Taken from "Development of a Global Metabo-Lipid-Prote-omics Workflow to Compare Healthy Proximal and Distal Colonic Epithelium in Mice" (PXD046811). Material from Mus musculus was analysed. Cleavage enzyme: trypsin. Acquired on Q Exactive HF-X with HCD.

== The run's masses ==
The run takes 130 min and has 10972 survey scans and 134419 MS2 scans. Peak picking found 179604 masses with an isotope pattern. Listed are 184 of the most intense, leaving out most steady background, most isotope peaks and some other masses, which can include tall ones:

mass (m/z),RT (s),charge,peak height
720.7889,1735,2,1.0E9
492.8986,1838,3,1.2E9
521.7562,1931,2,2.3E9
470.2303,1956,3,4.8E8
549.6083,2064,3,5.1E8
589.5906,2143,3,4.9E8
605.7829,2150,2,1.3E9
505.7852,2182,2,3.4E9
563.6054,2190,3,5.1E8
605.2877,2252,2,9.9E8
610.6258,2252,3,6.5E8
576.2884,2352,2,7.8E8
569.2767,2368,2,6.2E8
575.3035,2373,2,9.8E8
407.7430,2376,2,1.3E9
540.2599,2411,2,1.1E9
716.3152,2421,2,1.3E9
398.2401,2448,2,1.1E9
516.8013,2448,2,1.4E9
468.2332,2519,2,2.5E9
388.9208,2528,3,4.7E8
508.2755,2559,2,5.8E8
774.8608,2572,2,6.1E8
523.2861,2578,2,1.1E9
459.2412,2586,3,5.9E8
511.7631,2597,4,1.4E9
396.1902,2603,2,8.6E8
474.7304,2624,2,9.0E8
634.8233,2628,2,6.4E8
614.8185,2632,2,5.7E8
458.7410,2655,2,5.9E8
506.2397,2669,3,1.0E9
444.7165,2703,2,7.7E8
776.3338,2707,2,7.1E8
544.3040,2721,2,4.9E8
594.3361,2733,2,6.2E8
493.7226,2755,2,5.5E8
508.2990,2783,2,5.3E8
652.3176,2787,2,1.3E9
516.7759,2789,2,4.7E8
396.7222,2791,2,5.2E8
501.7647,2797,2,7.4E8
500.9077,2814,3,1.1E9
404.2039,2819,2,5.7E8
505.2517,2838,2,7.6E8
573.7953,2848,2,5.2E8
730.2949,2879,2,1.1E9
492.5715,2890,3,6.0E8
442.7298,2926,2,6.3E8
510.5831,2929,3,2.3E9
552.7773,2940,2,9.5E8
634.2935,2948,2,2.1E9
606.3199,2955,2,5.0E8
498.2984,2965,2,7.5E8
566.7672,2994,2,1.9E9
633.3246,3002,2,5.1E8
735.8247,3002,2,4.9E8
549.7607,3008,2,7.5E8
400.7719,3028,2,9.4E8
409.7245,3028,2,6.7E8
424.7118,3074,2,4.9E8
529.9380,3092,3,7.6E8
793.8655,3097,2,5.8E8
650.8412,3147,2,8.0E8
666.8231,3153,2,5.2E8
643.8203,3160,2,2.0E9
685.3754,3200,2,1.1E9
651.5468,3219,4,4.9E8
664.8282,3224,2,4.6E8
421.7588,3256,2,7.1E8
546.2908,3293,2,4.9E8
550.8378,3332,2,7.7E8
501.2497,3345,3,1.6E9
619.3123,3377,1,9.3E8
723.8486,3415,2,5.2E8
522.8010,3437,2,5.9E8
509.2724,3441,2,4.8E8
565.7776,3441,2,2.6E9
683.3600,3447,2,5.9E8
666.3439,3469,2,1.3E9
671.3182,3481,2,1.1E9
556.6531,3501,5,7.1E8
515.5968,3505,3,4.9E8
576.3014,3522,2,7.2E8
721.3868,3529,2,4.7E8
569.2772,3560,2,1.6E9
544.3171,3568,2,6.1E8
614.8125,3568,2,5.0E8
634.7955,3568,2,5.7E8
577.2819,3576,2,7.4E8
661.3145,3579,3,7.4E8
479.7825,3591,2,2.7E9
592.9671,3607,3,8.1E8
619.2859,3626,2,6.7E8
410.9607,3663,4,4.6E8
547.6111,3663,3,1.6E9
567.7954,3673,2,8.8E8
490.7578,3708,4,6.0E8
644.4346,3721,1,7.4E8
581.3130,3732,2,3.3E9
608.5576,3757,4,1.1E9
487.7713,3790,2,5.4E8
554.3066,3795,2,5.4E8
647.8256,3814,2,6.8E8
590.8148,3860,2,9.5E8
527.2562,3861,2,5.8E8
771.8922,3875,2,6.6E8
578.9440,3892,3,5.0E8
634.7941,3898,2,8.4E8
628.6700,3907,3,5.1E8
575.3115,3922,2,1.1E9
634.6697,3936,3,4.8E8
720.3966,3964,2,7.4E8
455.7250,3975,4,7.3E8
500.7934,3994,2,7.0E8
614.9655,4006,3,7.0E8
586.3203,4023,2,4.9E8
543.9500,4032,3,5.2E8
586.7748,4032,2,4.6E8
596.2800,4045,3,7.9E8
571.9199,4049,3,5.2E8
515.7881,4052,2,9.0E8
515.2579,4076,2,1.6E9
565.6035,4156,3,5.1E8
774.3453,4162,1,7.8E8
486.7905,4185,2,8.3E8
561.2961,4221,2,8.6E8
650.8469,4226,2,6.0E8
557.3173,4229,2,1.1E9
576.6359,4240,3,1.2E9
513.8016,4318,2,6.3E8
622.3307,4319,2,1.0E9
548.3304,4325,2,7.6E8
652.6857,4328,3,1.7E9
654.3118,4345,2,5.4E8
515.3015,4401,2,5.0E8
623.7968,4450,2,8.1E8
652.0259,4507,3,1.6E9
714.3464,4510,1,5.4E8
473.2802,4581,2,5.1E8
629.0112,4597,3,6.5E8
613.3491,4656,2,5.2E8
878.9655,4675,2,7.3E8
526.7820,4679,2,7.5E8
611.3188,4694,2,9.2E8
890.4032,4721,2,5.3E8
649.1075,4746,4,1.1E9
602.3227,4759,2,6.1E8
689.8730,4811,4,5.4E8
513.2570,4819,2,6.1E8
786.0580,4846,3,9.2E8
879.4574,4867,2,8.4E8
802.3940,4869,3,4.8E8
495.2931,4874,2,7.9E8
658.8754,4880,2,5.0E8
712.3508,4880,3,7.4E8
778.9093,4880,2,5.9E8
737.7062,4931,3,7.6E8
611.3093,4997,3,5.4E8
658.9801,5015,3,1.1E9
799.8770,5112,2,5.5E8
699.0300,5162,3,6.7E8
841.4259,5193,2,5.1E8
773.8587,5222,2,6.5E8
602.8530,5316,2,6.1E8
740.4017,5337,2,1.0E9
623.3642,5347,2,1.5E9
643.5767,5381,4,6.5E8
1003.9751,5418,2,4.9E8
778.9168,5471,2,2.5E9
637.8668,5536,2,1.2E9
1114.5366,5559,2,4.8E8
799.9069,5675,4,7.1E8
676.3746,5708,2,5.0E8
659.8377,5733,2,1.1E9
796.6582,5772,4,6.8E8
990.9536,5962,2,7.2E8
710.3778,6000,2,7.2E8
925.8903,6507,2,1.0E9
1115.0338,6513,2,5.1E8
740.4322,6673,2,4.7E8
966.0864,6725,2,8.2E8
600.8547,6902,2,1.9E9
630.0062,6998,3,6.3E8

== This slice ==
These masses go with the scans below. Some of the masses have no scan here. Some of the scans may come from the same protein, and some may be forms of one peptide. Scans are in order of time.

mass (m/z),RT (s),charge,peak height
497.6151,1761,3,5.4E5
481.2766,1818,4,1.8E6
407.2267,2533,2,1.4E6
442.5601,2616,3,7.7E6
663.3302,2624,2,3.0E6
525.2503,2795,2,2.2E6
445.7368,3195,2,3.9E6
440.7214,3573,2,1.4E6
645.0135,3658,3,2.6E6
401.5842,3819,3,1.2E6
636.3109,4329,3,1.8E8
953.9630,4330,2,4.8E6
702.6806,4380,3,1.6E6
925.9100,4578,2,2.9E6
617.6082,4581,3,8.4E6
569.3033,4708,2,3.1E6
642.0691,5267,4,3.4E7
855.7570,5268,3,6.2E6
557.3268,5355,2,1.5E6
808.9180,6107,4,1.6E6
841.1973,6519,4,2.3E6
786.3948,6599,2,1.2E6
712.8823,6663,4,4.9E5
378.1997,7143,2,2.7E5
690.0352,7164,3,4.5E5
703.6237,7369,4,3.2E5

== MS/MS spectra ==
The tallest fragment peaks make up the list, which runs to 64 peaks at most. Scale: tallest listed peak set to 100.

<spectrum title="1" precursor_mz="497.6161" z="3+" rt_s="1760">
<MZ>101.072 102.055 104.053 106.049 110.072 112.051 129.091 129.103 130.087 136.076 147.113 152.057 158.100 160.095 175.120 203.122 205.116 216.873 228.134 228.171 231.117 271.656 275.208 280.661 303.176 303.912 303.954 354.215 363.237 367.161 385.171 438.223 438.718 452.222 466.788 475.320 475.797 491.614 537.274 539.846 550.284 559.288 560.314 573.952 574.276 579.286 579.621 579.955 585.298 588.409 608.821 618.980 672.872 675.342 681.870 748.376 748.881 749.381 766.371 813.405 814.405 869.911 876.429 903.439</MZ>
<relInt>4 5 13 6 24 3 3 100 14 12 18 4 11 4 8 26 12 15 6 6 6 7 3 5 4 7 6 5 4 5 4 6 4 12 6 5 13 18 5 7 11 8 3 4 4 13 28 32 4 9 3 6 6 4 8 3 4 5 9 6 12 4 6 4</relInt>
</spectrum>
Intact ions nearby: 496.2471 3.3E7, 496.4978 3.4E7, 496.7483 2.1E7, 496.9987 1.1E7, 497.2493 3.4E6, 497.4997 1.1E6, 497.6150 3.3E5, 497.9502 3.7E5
Sequence: ED(-h2o)SVKPGAHLTVKK (tentative); or EDS(-h2o)VKPGAHLTVKK (speculative); or E(-h2o)DSVKPGAHLTVKK (speculative)
The doubt is over which residue is modified.
Source protein: Heterogeneous nuclear ribonucleoprotein A3 (Hnrnpa3, Q8BG05)
Matched peaks (top candidate): a1 = 102.055, imm. H = 110.072, y1-H2O = 129.103, y1-NH3 = 130.087, y1 = 147.113, y2 = 275.208, int(KPGA) = 354.215, y6^2 = 363.237, b9^2 = 452.222, y9-H2O^2 = 466.788, y4 = 475.320, y9^2 = 475.797, parent-H2O^3 = 491.614, y10^2 = 539.846, b11-H2O^2 = 550.284, b11^2 = 559.288, y5 = 588.409, b12^2 = 608.821, b13^2 = 672.872, b8-H2O = 748.376, b8 = 766.371, b9 = 903.439

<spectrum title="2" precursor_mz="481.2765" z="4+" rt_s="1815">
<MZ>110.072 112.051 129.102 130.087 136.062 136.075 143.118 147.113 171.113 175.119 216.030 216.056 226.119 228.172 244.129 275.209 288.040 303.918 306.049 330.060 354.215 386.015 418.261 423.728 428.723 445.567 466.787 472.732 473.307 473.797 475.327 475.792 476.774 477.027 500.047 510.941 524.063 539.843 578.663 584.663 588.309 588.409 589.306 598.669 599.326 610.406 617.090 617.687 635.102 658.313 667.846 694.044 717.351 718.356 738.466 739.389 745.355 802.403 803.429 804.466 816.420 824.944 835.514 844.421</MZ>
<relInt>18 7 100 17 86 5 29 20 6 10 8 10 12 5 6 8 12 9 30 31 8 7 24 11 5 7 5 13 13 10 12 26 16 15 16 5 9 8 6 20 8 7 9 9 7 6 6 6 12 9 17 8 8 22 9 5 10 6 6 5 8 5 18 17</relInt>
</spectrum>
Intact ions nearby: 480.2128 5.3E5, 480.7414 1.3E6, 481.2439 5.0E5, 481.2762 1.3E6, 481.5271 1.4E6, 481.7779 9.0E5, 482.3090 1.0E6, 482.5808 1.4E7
Sequence: AVSREDSVKPGAHLTVKK (firm)
Source protein: Heterogeneous nuclear ribonucleoprotein A3 (Hnrnpa3, Q8BG05)
Matched peaks: imm. H = 110.072, y1-H2O = 129.102, y1-NH3 = 130.087, a2 = 143.118, y1 = 147.113, b2 = 171.113, int(PGA) = 226.119, y2 = 275.209, int(KPGA) = 354.215, y8-H2O^2 = 418.261, b13^3 = 445.567, y9-H2O^2 = 466.787, y4 = 475.327, y9^2 = 475.792, parent-H2O^4 = 476.774, parent-NH3^4 = 477.027, y10^2 = 539.843, y16^3 = 584.663, y5 = 588.409, b12^2 = 599.326, y17^3 = 617.687, b6 = 658.313, b13^2 = 667.846, a7 = 717.351, b7 = 745.355, a8 = 816.420, y8-H2O = 835.514, b8 = 844.421

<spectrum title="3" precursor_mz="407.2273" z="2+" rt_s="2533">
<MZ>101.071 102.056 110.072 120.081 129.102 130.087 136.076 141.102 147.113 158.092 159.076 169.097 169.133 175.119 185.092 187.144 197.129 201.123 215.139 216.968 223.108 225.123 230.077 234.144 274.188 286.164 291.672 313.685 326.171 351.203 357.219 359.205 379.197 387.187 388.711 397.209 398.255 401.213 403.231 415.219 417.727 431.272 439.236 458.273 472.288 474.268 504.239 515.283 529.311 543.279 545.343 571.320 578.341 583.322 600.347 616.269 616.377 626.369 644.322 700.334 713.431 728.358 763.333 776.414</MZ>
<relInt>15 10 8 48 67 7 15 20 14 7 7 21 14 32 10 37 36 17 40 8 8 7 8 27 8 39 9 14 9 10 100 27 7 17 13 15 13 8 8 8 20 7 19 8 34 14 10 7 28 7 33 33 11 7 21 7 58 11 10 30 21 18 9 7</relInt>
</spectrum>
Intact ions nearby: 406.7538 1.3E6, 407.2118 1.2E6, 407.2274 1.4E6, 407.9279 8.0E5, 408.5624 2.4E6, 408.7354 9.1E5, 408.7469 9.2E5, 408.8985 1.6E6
Sequence: ELPAEVR (firm)
Source protein: Serine/threonine-protein kinase/endoribonuclease IRE2 (Ern2, Q9Z2E3)
Matched peaks: a1 = 102.056, y1-NH3 = 158.092, y1 = 175.119, a2 = 215.139, b2-H2O = 225.123, y2 = 274.188, y5^2 = 286.164, y3 = 403.231, y4 = 474.268, y5 = 571.320

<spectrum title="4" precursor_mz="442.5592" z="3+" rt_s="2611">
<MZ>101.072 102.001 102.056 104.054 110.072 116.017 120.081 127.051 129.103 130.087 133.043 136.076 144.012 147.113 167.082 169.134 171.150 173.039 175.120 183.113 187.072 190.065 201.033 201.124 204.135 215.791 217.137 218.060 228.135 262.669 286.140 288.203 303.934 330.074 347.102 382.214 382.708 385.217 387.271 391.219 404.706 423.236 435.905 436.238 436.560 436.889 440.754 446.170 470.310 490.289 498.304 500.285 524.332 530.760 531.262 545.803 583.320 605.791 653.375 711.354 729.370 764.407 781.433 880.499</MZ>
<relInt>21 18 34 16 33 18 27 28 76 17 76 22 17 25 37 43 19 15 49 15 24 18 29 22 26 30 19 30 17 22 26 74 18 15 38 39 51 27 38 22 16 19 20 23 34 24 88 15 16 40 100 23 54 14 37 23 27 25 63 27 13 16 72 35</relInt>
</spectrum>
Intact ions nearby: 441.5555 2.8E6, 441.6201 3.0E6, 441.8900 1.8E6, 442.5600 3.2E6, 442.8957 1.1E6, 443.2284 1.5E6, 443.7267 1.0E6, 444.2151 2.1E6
Sequence: C(cam)GEVVQEHVIR (firm)
Source protein: Filamin-binding LIM protein 1 (Fblim1, Q71FD7)
Matched peaks: imm. Q = 101.072, imm. E = 102.056, imm. H = 110.072, a1 = 133.043, y1 = 175.120, int(GE) = 187.072, a2 = 190.065, b2 = 218.060, int(VQ) = 228.135, y4^2 = 262.669, int(GEV) = 286.140, y2 = 288.203, b3 = 347.102, y6-H2O^2 = 382.214, y6-NH3^2 = 382.708, y3 = 387.271, y6^2 = 391.219, parent-H2O^3 = 436.560, parent-NH3^3 = 436.889, y7^2 = 440.754, b4 = 446.170, y8^2 = 490.289, y4 = 524.332, y9-H2O^2 = 545.803, y10^2 = 583.320, y5 = 653.375, y6-NH3 = 764.407, y6 = 781.433, y7 = 880.499

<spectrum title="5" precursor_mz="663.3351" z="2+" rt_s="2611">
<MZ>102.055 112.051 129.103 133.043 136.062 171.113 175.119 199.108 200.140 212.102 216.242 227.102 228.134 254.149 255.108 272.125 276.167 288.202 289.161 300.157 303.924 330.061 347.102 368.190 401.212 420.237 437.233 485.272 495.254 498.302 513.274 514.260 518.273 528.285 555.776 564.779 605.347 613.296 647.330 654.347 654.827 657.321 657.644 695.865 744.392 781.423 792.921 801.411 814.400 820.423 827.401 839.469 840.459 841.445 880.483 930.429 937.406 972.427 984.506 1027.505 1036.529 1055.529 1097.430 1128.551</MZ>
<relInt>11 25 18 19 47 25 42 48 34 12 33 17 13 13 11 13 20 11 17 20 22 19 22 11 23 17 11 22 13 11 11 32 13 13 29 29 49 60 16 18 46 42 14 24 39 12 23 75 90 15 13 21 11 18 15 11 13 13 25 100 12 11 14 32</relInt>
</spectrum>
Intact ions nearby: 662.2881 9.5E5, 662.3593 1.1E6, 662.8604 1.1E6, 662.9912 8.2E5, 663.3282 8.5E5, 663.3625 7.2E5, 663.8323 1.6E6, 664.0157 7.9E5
Same neutral mass as scan 4, at another charge and at about the same time. Shared peaks include scan 4's b3, y1, y2, y6 and y7.
Sequence: C(cam)GEVVQEHVIR (good)
Source protein: Filamin-binding LIM protein 1 (Fblim1, Q71FD7)
Matched peaks: imm. E = 102.055, a1 = 133.043, y1 = 175.119, y2 = 288.202, b3 = 347.102, parent-NH3^2 = 654.827, y6 = 781.423, y7 = 880.483
Looks chimeric with: TPTPEPAEVETR, 2+, precursor 663.83. Ions: b2 = 199.108, y2 = 276.167, b3 = 300.157, y7 = 801.411, y9 = 1027.505, y10 = 1128.551

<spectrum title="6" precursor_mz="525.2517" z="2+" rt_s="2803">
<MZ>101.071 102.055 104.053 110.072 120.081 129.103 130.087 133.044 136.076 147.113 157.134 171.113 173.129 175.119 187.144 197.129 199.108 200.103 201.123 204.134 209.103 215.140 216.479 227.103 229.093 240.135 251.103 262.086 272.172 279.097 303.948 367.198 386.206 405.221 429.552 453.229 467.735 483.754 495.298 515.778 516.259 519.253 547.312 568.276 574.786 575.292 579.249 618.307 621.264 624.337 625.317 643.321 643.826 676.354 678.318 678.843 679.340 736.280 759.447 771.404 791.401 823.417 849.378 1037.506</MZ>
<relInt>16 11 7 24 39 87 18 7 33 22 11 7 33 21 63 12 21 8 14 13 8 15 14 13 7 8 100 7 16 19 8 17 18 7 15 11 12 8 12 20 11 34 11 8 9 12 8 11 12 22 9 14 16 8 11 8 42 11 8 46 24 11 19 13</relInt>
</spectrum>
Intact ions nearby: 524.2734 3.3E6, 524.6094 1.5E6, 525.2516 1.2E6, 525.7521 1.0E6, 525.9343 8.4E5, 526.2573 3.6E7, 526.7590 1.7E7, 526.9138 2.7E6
Sequence: DYFEKYGK (firm)
Source protein: Heterogeneous nuclear ribonucleoprotein A3 (Hnrnpa3, Q8BG05)
Matched peaks: imm. E = 102.055, imm. F = 120.081, y1-H2O = 129.103, y1-NH3 = 130.087, imm. Y = 136.076, y1 = 147.113, y2 = 204.134, a2 = 251.103, b2 = 279.097, y3 = 367.198, y6^2 = 386.206, y7^2 = 467.735, y4 = 495.298, int(YFEK) = 568.276, y5 = 624.337, y6 = 771.404

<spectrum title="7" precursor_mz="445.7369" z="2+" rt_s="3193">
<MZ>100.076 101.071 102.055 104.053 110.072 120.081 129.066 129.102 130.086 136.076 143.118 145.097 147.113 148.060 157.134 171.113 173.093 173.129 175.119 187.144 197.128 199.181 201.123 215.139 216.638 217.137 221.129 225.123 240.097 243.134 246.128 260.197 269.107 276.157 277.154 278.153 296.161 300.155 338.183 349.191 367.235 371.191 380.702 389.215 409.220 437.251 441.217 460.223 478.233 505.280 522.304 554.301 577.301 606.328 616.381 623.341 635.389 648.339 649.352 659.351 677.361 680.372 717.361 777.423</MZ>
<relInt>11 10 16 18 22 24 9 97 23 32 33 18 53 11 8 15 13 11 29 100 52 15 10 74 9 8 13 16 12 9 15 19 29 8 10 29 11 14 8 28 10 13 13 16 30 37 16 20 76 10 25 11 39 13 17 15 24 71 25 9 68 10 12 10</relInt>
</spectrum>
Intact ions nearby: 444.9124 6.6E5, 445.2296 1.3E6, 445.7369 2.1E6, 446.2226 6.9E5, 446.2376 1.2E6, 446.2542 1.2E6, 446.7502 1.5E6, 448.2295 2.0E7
Sequence: ELAVEAMK (firm)
Source protein: Filamin-binding LIM protein 1 (Fblim1, Q71FD7)
Matched peaks: a1 = 102.055, imm. M = 104.053, y1-H2O = 129.102, y1-NH3 = 130.086, y1 = 147.113, a2 = 215.139, b2-H2O = 225.123, b2 = 243.134, y2 = 278.153, b3-H2O = 296.161, int(AVE) = 300.155, y3 = 349.191, int(AVEA) = 371.191, y4-H2O = 460.223, y4 = 478.233, y5 = 577.301, y6 = 648.339

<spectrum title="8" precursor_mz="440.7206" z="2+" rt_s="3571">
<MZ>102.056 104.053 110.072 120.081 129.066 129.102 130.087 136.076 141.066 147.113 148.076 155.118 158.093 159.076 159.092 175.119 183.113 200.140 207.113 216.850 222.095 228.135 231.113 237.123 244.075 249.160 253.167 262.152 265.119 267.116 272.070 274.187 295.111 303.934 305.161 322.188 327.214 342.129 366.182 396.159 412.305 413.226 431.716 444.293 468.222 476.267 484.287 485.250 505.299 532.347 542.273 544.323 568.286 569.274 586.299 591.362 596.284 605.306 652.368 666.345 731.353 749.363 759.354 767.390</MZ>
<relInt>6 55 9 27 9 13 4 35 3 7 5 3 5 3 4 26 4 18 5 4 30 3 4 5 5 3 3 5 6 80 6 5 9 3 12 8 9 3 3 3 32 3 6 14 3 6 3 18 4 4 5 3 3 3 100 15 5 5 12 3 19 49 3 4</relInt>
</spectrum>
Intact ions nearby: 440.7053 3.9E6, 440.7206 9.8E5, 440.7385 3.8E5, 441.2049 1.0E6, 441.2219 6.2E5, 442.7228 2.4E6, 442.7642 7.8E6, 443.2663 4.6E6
Sequence: EC(cam)FGLVR (good)
Source protein: Serine/threonine-protein kinase/endoribonuclease IRE2 (Ern2, Q9Z2E3)
Matched peaks: a1 = 102.056, imm. F = 120.081, y1-NH3 = 158.093, y1 = 175.119, b2-H2O = 272.070, y2 = 274.187, parent-H2O^2 = 431.716, y4 = 444.293, y5 = 591.362

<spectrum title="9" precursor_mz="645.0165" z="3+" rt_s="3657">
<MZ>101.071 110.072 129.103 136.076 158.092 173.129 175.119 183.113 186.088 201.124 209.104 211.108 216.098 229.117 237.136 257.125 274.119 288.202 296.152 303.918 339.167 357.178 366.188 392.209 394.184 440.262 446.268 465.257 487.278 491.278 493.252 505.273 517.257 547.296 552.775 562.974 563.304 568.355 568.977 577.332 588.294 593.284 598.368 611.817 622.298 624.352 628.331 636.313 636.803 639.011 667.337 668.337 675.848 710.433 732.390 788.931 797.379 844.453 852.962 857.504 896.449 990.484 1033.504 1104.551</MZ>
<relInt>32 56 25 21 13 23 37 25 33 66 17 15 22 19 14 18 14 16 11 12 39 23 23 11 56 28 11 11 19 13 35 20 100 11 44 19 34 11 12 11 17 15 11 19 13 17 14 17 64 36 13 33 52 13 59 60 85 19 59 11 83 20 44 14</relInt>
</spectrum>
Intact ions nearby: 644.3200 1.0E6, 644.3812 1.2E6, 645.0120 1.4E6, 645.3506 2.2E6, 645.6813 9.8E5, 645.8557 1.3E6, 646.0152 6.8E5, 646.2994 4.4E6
Sequence: EVQLLQESDRHPNVLR (firm)
Source protein: Serine/threonine-protein kinase/endoribonuclease IRE2 (Ern2, Q9Z2E3)
Matched peaks: imm. Q = 101.071, imm. H = 110.072, y1-NH3 = 158.092, y1 = 175.119, a2 = 201.124, b2-H2O = 211.108, b2 = 229.117, y2 = 288.202, b3-H2O = 339.167, b3 = 357.178, y7^2 = 446.268, y9^2 = 547.296, y14^3 = 568.977, y5 = 598.368, y10^2 = 611.817, parent-H2O^3 = 639.011, y11-NH3^2 = 667.337, b11^2 = 668.337, y11^2 = 675.848, y12^2 = 732.390, y13^2 = 788.931, y14-NH3^2 = 844.453, y14^2 = 852.962
Looks chimeric with: GFVEFAAKPPAR, 2+, precursor 645.36. Ions: y4 = 440.262, y5 = 568.355, y7 = 710.433, y8 = 857.504

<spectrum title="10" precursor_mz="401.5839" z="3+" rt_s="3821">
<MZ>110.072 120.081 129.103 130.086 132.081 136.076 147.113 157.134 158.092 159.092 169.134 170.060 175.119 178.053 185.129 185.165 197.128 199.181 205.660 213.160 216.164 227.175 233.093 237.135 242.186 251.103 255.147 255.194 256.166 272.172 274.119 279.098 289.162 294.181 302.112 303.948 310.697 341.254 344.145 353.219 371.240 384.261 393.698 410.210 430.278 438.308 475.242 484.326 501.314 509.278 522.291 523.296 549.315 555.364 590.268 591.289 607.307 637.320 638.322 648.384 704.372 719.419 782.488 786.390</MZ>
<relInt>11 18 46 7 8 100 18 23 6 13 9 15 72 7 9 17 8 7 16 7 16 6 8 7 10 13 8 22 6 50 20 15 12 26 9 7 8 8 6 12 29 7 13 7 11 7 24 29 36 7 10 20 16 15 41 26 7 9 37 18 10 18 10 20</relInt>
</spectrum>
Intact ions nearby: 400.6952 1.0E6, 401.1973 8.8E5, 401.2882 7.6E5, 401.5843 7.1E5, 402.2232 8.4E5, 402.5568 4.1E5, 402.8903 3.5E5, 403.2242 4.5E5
Sequence: ALVHAGVALVPR (firm)
Source protein: Serine/threonine-protein kinase/endoribonuclease IRE2 (Ern2, Q9Z2E3)
Matched peaks: imm. H = 110.072, a2 = 157.134, y1-NH3 = 158.092, y1 = 175.119, b2 = 185.129, y2-NH3 = 255.147, y2 = 272.172, y3 = 371.240, y4 = 484.326, b6 = 549.315, y5 = 555.364, b7 = 648.384, b8 = 719.419, y8 = 782.488

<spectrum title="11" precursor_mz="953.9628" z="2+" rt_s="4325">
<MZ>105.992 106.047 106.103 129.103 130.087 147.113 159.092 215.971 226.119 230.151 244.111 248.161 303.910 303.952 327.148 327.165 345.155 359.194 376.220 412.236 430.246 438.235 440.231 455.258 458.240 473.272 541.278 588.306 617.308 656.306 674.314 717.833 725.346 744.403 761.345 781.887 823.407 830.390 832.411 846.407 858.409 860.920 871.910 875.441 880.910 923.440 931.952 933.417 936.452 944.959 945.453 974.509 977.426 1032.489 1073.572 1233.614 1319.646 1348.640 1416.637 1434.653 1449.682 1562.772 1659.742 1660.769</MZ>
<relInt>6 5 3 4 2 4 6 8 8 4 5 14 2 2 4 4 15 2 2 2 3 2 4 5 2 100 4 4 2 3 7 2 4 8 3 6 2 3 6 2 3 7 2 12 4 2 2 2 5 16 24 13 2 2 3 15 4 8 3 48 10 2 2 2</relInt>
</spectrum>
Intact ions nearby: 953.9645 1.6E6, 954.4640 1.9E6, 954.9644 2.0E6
Sequence: WGTLTDC(cam)VVMRDPQTK (firm)
Source protein: Heterogeneous nuclear ribonucleoprotein A3 (Hnrnpa3, Q8BG05)
Matched peaks: y1-H2O = 129.103, y1-NH3 = 130.087, y1 = 147.113, imm. W = 159.092, int(PQ) = 226.119, y2-H2O = 230.151, b2 = 244.111, y2 = 248.161, b3-H2O = 327.148, int(PQT) = 327.165, b3 = 345.155, y3-NH3 = 359.194, y3 = 376.220, a4 = 430.246, b4-H2O = 440.231, y4-H2O = 455.258, b4 = 458.240, y4 = 473.272, b5-H2O = 541.278, y5 = 588.306, y10^2 = 617.308, b6-H2O = 656.306, b6 = 674.314, b12^2 = 717.833, y12^2 = 725.346, y6 = 744.403, y13^2 = 781.887, y14-H2O^2 = 823.407, b14^2 = 830.390, y14^2 = 832.411, y7-NH3 = 858.409, y15^2 = 860.920, b15-H2O^2 = 871.910, y7 = 875.441, b15^2 = 880.910, b8 = 933.417, parent-H2O^2 = 944.959, parent-NH3^2 = 945.453, y8 = 974.509, b9 = 1032.489, y9 = 1073.572, y10 = 1233.614, y11 = 1348.640, b12-H2O = 1416.637, b12 = 1434.653, y12 = 1449.682, y13 = 1562.772

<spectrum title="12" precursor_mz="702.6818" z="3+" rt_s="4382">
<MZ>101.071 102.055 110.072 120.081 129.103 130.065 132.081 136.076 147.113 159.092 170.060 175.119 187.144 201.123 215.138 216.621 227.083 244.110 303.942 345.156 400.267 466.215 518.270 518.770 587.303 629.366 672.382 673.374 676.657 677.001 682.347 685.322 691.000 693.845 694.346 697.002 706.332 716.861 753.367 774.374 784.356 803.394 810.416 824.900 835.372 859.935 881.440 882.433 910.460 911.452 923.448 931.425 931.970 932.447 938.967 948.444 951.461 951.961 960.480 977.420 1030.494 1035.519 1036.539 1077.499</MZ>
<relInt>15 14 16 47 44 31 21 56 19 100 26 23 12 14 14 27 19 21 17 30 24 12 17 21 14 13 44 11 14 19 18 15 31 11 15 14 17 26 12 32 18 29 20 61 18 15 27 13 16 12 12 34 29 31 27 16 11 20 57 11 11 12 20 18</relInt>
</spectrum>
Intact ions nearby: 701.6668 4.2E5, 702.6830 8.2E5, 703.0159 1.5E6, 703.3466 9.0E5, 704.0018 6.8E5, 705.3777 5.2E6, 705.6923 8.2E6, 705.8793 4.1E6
Against scan 11, the neutral mass is about 199.11 Da heavier. Recurring here: scan 11's b2 and b3. Shifted by that mass, divided by the ion's charge: that scan's y4 to 672.382 (y5 here), y10^2 to 716.861 (y11^2 here), y12^2 to 824.900 (y13^2 here), y13^2 to 881.440 (y14^2 here), y14^2 to 931.970 (y15^2 here).
Sequence: WGTLTDC(cam)VVMRDPQTK(carb)R (good)
Source protein: Heterogeneous nuclear ribonucleoprotein A3 (Hnrnpa3, Q8BG05)
Matched peaks: imm. Q = 101.071, imm. W = 159.092, y1 = 175.119, b2 = 244.110, b3 = 345.156, y9^2 = 587.303, y5 = 672.382, parent-NH3^3 = 697.002, y11^2 = 716.861, y12^2 = 774.374, y13^2 = 824.900, y14^2 = 881.440, y15-NH3^2 = 923.448, y15^2 = 931.970, y16-H2O^2 = 951.461, y16-NH3^2 = 951.961, y16^2 = 960.480

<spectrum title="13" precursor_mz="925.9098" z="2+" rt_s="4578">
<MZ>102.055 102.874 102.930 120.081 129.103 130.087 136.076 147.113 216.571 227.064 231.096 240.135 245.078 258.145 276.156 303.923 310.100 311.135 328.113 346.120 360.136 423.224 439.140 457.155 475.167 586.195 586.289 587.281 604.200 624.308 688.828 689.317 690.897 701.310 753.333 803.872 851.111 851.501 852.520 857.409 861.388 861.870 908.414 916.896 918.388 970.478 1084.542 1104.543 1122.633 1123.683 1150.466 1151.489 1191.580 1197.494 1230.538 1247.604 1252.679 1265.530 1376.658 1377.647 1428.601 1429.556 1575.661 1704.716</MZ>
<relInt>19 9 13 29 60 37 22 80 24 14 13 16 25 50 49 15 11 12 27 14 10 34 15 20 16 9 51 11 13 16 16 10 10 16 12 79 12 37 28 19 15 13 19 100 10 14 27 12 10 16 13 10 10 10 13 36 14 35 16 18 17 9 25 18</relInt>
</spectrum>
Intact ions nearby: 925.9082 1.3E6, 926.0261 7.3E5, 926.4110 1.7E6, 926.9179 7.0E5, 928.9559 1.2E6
Sequence: EDTEEYNLRDYFEK (firm)
Source protein: Heterogeneous nuclear ribonucleoprotein A3 (Hnrnpa3, Q8BG05)
Matched peaks: a1 = 102.055, imm. F = 120.081, y1-H2O = 129.103, y1-NH3 = 130.087, imm. Y = 136.076, y1 = 147.113, b2-H2O = 227.064, int(TE) = 231.096, b2 = 245.078, y2-H2O = 258.145, y2 = 276.156, b3-H2O = 328.113, b3 = 346.120, y3 = 423.224, b4-H2O = 457.155, b4 = 475.167, b5-H2O = 586.195, y4 = 586.289, y9^2 = 624.308, y10^2 = 688.828, y5 = 701.310, y12^2 = 803.872, y6 = 857.409, y13^2 = 861.388, parent-H2O^2 = 916.896, y8 = 1084.542, y9 = 1247.604, b10 = 1265.530, y10 = 1376.658, b11 = 1428.601, b12 = 1575.661, b13 = 1704.716

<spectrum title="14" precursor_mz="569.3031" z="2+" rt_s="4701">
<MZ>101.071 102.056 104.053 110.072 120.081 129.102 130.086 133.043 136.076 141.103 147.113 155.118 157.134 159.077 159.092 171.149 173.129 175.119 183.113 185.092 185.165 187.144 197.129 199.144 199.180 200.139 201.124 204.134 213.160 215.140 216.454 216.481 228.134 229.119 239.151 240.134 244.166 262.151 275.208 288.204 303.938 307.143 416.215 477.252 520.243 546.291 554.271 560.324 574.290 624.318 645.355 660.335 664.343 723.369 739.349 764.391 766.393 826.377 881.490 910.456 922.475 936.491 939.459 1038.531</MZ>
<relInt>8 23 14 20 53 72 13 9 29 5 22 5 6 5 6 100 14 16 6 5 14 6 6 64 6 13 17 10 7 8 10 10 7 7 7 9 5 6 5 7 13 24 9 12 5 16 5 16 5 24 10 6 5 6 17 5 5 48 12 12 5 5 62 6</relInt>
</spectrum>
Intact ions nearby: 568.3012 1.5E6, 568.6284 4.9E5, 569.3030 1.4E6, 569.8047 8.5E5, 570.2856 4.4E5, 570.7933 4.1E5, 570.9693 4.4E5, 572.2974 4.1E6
Sequence: VVISDFGLC(cam)K (firm)
Source protein: Serine/threonine-protein kinase/endoribonuclease IRE2 (Ern2, Q9Z2E3)
Matched peaks: imm. F = 120.081, y1-H2O = 129.102, y1-NH3 = 130.086, imm. C(cam) = 133.043, y1 = 147.113, a2 = 171.149, int(IS-CO) = 173.129, int(IS-H2O) = 183.113, int(VI-CO) = 185.165, b2 = 199.144, int(IS) = 201.124, int(VI) = 213.160, y2 = 307.143, y4 = 477.252, y5 = 624.318, y6 = 739.349, y7 = 826.377, y8 = 939.459, y9 = 1038.531

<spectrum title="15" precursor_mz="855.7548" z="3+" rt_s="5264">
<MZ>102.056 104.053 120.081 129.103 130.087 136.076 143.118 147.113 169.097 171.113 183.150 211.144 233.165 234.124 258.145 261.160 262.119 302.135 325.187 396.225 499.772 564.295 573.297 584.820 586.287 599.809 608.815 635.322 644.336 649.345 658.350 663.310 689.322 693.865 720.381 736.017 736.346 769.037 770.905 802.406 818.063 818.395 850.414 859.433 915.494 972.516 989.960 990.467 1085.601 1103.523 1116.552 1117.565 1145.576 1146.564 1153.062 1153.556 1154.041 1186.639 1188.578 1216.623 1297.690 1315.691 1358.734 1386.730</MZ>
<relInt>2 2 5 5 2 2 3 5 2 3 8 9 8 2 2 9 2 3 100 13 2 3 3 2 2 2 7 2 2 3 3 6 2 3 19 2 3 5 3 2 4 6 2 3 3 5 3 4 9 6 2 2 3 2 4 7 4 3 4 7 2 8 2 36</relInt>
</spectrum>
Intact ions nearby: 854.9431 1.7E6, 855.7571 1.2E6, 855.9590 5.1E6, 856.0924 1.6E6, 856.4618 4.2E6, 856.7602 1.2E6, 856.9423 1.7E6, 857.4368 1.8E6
Sequence: IFVGGIKEDTEEYNLRDYFEK (good)
Source protein: Heterogeneous nuclear ribonucleoprotein A3 (Hnrnpa3, Q8BG05)
Matched peaks: imm. E = 102.056, imm. F = 120.081, y1-H2O = 129.103, y1-NH3 = 130.087, imm. Y = 136.076, y1 = 147.113, a2 = 233.165, y2-H2O = 258.145, b2 = 261.160, y4 = 586.287, y18^3 = 736.017, y18^3 13C = 736.346, y19^3 = 769.037, y20^3 = 818.063, y20^3 13C = 818.395, y15^2 = 989.960, y15^2 13C = 990.467, y18^2 = 1103.523, b19^2 = 1145.576, y19^2 = 1153.062, y19^2 13C = 1153.556

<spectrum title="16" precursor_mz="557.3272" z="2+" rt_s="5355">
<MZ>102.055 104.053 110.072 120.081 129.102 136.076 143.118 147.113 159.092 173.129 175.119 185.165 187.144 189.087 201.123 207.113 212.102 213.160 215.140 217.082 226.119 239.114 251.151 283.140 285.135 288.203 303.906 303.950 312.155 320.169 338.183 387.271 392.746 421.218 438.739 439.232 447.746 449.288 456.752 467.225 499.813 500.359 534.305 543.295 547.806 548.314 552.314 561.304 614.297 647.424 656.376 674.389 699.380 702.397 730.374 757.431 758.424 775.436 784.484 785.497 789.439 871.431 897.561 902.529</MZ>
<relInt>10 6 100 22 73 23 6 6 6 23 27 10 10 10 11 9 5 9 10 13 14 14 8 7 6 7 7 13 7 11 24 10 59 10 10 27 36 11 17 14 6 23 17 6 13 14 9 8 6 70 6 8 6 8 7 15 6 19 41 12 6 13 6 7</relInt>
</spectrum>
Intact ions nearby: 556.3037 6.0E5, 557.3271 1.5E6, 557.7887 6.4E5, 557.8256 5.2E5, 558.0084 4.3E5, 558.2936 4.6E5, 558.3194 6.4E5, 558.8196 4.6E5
Sequence: DTLHFLVLR (firm)
Source protein: Serine/threonine-protein kinase/endoribonuclease IRE2 (Ern2, Q9Z2E3)
Matched peaks: imm. H = 110.072, imm. F = 120.081, y1 = 175.119, int(LV-CO) = 185.165, int(TL-CO) = 187.144, a2 = 189.087, int(LV) = 213.160, int(TL) = 215.140, b2 = 217.082, int(LH) = 251.151, int(HF) = 285.135, y2 = 288.203, b3-H2O = 312.155, y3 = 387.271, y6^2 = 392.746, a4 = 439.232, y7^2 = 449.288, b4 = 467.225, y8^2 = 499.813, y4 = 500.359, parent-H2O^2 = 548.314, b5 = 614.297, y5 = 647.424, y6 = 784.484, y7 = 897.561

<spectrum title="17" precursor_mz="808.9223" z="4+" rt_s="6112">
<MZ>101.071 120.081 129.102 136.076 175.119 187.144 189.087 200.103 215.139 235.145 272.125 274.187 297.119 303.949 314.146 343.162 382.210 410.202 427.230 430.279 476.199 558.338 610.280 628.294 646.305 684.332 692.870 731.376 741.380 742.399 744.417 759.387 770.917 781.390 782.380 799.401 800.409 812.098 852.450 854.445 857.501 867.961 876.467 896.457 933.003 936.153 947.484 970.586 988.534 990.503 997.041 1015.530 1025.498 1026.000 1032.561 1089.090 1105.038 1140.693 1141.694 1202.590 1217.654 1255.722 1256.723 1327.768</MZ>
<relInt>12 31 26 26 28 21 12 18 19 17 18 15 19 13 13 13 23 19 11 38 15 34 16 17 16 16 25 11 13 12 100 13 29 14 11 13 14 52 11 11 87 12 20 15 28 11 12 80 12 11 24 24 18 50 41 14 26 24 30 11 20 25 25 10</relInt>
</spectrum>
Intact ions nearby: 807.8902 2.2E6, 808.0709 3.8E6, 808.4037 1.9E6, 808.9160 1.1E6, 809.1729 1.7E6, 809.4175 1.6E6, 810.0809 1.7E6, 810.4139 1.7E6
Sequence: QANILSGDPC(cam)LAQLQEETHDKVVALDLVR (good)
Source protein: Serine/threonine-protein kinase/endoribonuclease IRE2 (Ern2, Q9Z2E3)
Matched peaks: a1 = 101.071, y1 = 175.119, b2 = 200.103, y2 = 274.187, b3-NH3 = 297.119, b3 = 314.146, b4-NH3 = 410.202, b4 = 427.230, b8-H2O = 781.390, b8 = 799.401, y21^3 = 812.098, y15-NH3^2 = 867.961, y15^2 = 876.467, b9 = 896.457, y16^2 = 933.003, y25^3 = 936.153, y17-NH3^2 = 988.534, y17^2 = 997.041, y18^2 = 1032.561, y21^2 = 1217.654
Looks chimeric with: TSTADGLLLWQGVVR, 2+, precursor 808.45. Ions: b2 = 189.087, y4 = 430.279, b5 = 476.199, y5 = 558.338, b7 = 646.305, y6 = 744.417, b8 = 759.387, y7 = 857.501, y8 = 970.586, y10 = 1140.693, y11 = 1255.722

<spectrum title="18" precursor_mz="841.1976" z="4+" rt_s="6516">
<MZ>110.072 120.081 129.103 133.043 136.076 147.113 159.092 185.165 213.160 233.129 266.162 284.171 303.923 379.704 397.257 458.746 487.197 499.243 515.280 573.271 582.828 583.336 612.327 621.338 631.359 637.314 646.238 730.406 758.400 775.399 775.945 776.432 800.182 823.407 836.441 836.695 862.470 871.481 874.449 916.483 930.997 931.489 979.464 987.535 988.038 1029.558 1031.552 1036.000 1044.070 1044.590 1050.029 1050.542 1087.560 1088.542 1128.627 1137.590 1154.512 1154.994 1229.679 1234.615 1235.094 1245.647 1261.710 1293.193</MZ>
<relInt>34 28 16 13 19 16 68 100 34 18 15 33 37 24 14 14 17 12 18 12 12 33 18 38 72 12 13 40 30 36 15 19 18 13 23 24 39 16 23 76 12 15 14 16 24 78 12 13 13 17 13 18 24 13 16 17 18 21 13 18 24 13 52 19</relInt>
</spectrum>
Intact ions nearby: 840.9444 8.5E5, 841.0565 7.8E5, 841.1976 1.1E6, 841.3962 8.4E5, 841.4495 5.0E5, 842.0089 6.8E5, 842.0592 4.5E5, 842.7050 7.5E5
Sequence: YPSGSVALPSQWLLIGYHEPPPVLHTTMLR as its M+2 isotope (good)
Source protein: Serine/threonine-protein kinase/endoribonuclease IRE2 (Ern2, Q9Z2E3)
Matched peaks: imm. H = 110.072, imm. Y = 136.076, imm. W = 159.092, a2 = 233.129, y6^2 = 379.704, int(GYHE) = 487.197, b6-H2O = 573.271, y10^2 = 582.828, y5 = 621.338, y11^2 = 631.359, y6 = 758.400, b8 = 775.399, parent-NH3^4 = 836.441, parent-NH3^4 13C = 836.695, y22^3 = 862.470, y7 = 871.481, y15^2 = 874.449, y16^2 = 930.997, y17^2 = 987.535, y17^2 13C = 988.038, y18^2 = 1044.070, b19^2 = 1050.029, b11 = 1087.560, y11 = 1261.710, y22^2 = 1293.193

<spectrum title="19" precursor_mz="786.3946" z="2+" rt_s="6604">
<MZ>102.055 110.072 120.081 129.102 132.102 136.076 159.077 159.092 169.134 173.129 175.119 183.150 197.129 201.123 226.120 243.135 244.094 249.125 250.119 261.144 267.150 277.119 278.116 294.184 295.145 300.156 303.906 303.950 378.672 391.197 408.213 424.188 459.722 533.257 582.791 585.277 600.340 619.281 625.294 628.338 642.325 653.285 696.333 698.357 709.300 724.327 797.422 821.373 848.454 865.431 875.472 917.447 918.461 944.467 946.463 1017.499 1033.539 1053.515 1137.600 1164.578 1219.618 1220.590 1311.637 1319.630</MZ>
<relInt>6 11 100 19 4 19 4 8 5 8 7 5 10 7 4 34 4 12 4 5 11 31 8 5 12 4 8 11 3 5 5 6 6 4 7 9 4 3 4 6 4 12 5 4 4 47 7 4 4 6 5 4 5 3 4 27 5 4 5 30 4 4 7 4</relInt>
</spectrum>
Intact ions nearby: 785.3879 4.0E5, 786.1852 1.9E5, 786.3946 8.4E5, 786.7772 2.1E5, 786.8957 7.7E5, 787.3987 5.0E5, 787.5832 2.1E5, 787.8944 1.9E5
Sequence: ASEDLHAPPVFFEL (firm)
Source protein: Serine/threonine-protein kinase/endoribonuclease IRE2 (Ern2, Q9Z2E3)
Matched peaks: imm. E = 102.055, imm. H = 110.072, imm. F = 120.081, y1 = 132.102, b2 = 159.077, int(PV-CO) = 169.134, int(PV) = 197.129, y2-H2O = 243.135, int(FE-CO) = 249.125, y2 = 261.144, int(FF-CO) = 267.150, int(FE) = 277.119, int(PPV) = 294.184, int(FF) = 295.145, y3 = 408.213, int(FFE) = 424.188, b9^2 = 459.722, b11^2 = 582.791, a6 = 625.294, b6 = 653.285, a7 = 696.333, y12-H2O^2 = 698.357, b7 = 724.327, b8 = 821.373, y7 = 848.454, b10 = 1017.499, b11 = 1164.578, b12 = 1311.637

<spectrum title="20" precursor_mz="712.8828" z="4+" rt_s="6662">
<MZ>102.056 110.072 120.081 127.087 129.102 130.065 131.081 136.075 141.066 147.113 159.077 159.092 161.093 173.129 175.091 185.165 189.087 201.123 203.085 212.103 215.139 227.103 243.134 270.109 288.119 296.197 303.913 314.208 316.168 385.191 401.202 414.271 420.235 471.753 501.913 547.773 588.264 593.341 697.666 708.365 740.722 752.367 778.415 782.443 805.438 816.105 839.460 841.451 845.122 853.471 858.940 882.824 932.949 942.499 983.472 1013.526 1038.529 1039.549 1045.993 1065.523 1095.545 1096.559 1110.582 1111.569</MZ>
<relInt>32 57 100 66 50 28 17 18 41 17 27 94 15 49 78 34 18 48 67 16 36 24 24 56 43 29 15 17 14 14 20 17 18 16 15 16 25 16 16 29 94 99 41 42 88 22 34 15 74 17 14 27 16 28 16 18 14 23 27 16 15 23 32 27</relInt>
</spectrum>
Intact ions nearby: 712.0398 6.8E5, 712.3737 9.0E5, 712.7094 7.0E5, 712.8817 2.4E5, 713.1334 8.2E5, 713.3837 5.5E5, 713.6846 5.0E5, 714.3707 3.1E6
Sequence: AMLSLLPQDRPSAGWVLAHPLFWSR (good)
Source protein: Serine/threonine-protein kinase/endoribonuclease IRE2 (Ern2, Q9Z2E3)
Matched peaks: imm. H = 110.072, imm. F = 120.081, int(SA-CO) = 131.081, int(SA-H2O) = 141.066, int(SA) = 159.077, imm. W = 159.092, int(LS-CO) = 173.129, a2 = 175.091, int(LS) = 201.123, b2 = 203.085, int(LSL-H2O) = 296.197, int(LSL) = 314.208, b3 = 316.168, b4-H2O = 385.191, y7^2 = 471.753, y18^3 = 708.365, y19^3 = 740.722, y20^3 = 778.415, y6 = 805.438, y21^3 = 816.105, y22^3 = 845.122, y23^3 = 882.824, y7 = 942.499, y8 = 1013.526, y19^2 = 1110.582

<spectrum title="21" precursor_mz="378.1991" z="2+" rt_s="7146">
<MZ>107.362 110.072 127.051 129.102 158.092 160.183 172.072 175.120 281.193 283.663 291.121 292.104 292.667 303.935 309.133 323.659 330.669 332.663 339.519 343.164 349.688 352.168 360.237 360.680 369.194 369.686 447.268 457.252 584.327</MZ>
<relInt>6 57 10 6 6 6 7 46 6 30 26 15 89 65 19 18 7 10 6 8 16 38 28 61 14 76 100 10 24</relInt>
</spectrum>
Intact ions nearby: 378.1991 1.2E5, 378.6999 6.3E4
Sequence: GNHSGKR (firm)
Source protein: Myelin basic protein (Mbp, P04370)
Matched peaks: imm. H = 110.072, y1-NH3 = 158.092, b2 = 172.072, y1 = 175.120, y5-H2O^2 = 283.663, b3-H2O = 291.121, b3-NH3 = 292.104, y5^2 = 292.667, b3 = 309.133, y6^2 = 349.688, y3 = 360.237, parent-H2O^2 = 369.194, parent-NH3^2 = 369.686, y4 = 447.268, y5 = 584.327

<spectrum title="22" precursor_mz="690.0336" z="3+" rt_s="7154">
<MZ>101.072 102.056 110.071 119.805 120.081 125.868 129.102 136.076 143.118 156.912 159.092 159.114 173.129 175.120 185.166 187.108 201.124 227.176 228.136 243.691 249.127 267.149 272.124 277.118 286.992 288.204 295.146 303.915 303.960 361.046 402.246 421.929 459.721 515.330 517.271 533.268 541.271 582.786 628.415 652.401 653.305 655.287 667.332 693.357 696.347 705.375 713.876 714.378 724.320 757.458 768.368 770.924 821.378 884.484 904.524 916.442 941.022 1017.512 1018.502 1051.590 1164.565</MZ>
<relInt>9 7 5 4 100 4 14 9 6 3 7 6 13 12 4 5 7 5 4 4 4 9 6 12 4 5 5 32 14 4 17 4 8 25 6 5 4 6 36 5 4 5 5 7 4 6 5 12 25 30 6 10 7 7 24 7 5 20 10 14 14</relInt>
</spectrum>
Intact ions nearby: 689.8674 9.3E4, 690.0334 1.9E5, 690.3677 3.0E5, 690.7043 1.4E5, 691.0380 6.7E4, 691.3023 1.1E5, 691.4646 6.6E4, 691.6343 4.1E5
Against scan 19, this peptide measures about 496.30 Da heavier. Shared peaks include that scan's b7, b8, b9^2, b10, b11 and b11^2. Moved by the same mass: scan 19's y1 to 628.415 (y5 here), y2 to 757.458 (y6 here), y3 to 904.524 (y7 here).
Sequence: ASEDLHAPPVFFELLNLR (firm)
Source protein: Serine/threonine-protein kinase/endoribonuclease IRE2 (Ern2, Q9Z2E3)
Matched peaks: imm. E = 102.056, imm. H = 110.071, imm. F = 120.081, y1 = 175.120, int(LL) = 227.176, int(LN) = 228.136, int(FF-CO) = 267.149, int(FE) = 277.118, y2 = 288.204, int(FF) = 295.146, y3 = 402.246, b9^2 = 459.721, y4 = 515.330, b11^2 = 582.786, y5 = 628.415, b7 = 724.320, y6 = 757.458, b14-H2O^2 = 768.368, b8 = 821.378, y7 = 904.524, b10 = 1017.512, y8 = 1051.590, b11 = 1164.565

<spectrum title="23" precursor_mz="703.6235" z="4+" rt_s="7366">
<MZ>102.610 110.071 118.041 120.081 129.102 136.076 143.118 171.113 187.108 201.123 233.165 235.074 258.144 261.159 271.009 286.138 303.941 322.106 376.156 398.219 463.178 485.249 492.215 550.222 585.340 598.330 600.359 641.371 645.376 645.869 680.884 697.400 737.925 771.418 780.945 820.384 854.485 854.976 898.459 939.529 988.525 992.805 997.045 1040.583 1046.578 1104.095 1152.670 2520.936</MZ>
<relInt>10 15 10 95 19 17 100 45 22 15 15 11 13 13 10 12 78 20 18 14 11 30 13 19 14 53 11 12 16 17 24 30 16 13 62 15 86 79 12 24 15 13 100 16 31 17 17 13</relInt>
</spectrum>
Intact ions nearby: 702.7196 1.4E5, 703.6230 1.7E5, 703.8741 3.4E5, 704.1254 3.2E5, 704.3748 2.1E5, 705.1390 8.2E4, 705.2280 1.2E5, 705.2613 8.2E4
Sequence: GISSM(ox)LDVN(deam)GLFSLAHITQLVLSHNK (firm)
Source protein: Ras suppressor protein 1 (Rsu1, Q01730)
Matched peaks: imm. H = 110.071, imm. F = 120.081, y1-H2O = 129.102, a2 = 143.118, b2 = 171.113, int(IS) = 201.123, int(SM(ox)) = 235.074, b3 = 258.144, y2 = 261.159, int(N(deam)GL) = 286.138, int(SSM(ox)) = 322.106, int(M(ox)LD) = 376.156, y3 = 398.219, y4 = 485.249, b5 = 492.215, y5 = 598.330, y11^2 = 645.376, y12^2 = 680.884, y6 = 697.400, y14^2 = 780.945, y15^2 = 854.485, y17^2 = 939.529, y18-NH3^2 = 988.525, y18^2 = 997.045, y19^2 = 1046.578, y20^2 = 1104.095, y10 = 1152.670

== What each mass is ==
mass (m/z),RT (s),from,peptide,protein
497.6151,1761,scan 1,ED(-h2o)SVKPGAHLTVKK (site uncertain),Hnrnpa3
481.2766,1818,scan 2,AVSREDSVKPGAHLTVKK,Hnrnpa3
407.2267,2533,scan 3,ELPAEVR,Ern2
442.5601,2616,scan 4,C(cam)GEVVQEHVIR,Fblim1
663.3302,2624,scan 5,C(cam)GEVVQEHVIR,Fblim1
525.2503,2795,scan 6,DYFEKYGK,Hnrnpa3
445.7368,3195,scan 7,ELAVEAMK,Fblim1
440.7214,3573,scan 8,EC(cam)FGLVR,Ern2
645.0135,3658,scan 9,EVQLLQESDRHPNVLR,Ern2
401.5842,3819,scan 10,ALVHAGVALVPR,Ern2
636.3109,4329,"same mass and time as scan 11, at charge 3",WGTLTDC(cam)VVMRDPQTK,Hnrnpa3
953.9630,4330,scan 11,WGTLTDC(cam)VVMRDPQTK,Hnrnpa3
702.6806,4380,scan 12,WGTLTDC(cam)VVMRDPQTK(carb)R,Hnrnpa3
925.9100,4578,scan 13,EDTEEYNLRDYFEK,Hnrnpa3
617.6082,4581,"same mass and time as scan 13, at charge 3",EDTEEYNLRDYFEK,Hnrnpa3
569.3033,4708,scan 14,VVISDFGLC(cam)K,Ern2
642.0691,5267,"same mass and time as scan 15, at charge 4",IFVGGIKEDTEEYNLRDYFEK,Hnrnpa3
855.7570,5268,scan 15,IFVGGIKEDTEEYNLRDYFEK,Hnrnpa3
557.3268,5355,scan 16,DTLHFLVLR,Ern2
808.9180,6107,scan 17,QANILSGDPC(cam)LAQLQEETHDKVVALDLVR,Ern2
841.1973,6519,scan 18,YPSGSVALPSQWLLIGYHEPPPVLHTTMLR as its M+2 isotope,Ern2
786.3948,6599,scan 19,ASEDLHAPPVFFEL,Ern2
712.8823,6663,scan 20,AMLSLLPQDRPSAGWVLAHPLFWSR,Ern2
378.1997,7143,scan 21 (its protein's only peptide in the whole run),GNHSGKR,Mbp (rests on one peptide)
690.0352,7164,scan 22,ASEDLHAPPVFFELLNLR,Ern2
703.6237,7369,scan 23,GISSM(ox)LDVN(deam)GLFSLAHITQLVLSHNK,Rsu1

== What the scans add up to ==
- Scans 1, 2, 6, 11, 12, 13 and 15: 7 peptides of Heterogeneous nuclear ribonucleoprotein A3 (Hnrnpa3, Q8BG05). These scans cover residues 58-74 and 110-151 of its 379 residues.
- Scans 3, 8, 9, 10, 14, 16, 17, 18, 19, 20 and 22: 11 peptides of Serine/threonine-protein kinase/endoribonuclease IRE2 (Ern2, Q9Z2E3). These scans cover residues 250-258, 301-312, 345-374, 388-405, 541-547, 549-564, 644-653, 718-771 and 849-855 of its 911 residues.
- Scans 4, 5 and 7: 2 peptides of Filamin-binding LIM protein 1 (Fblim1, Q71FD7). These scans cover residues 196-203 and 248-258 of its 375 residues.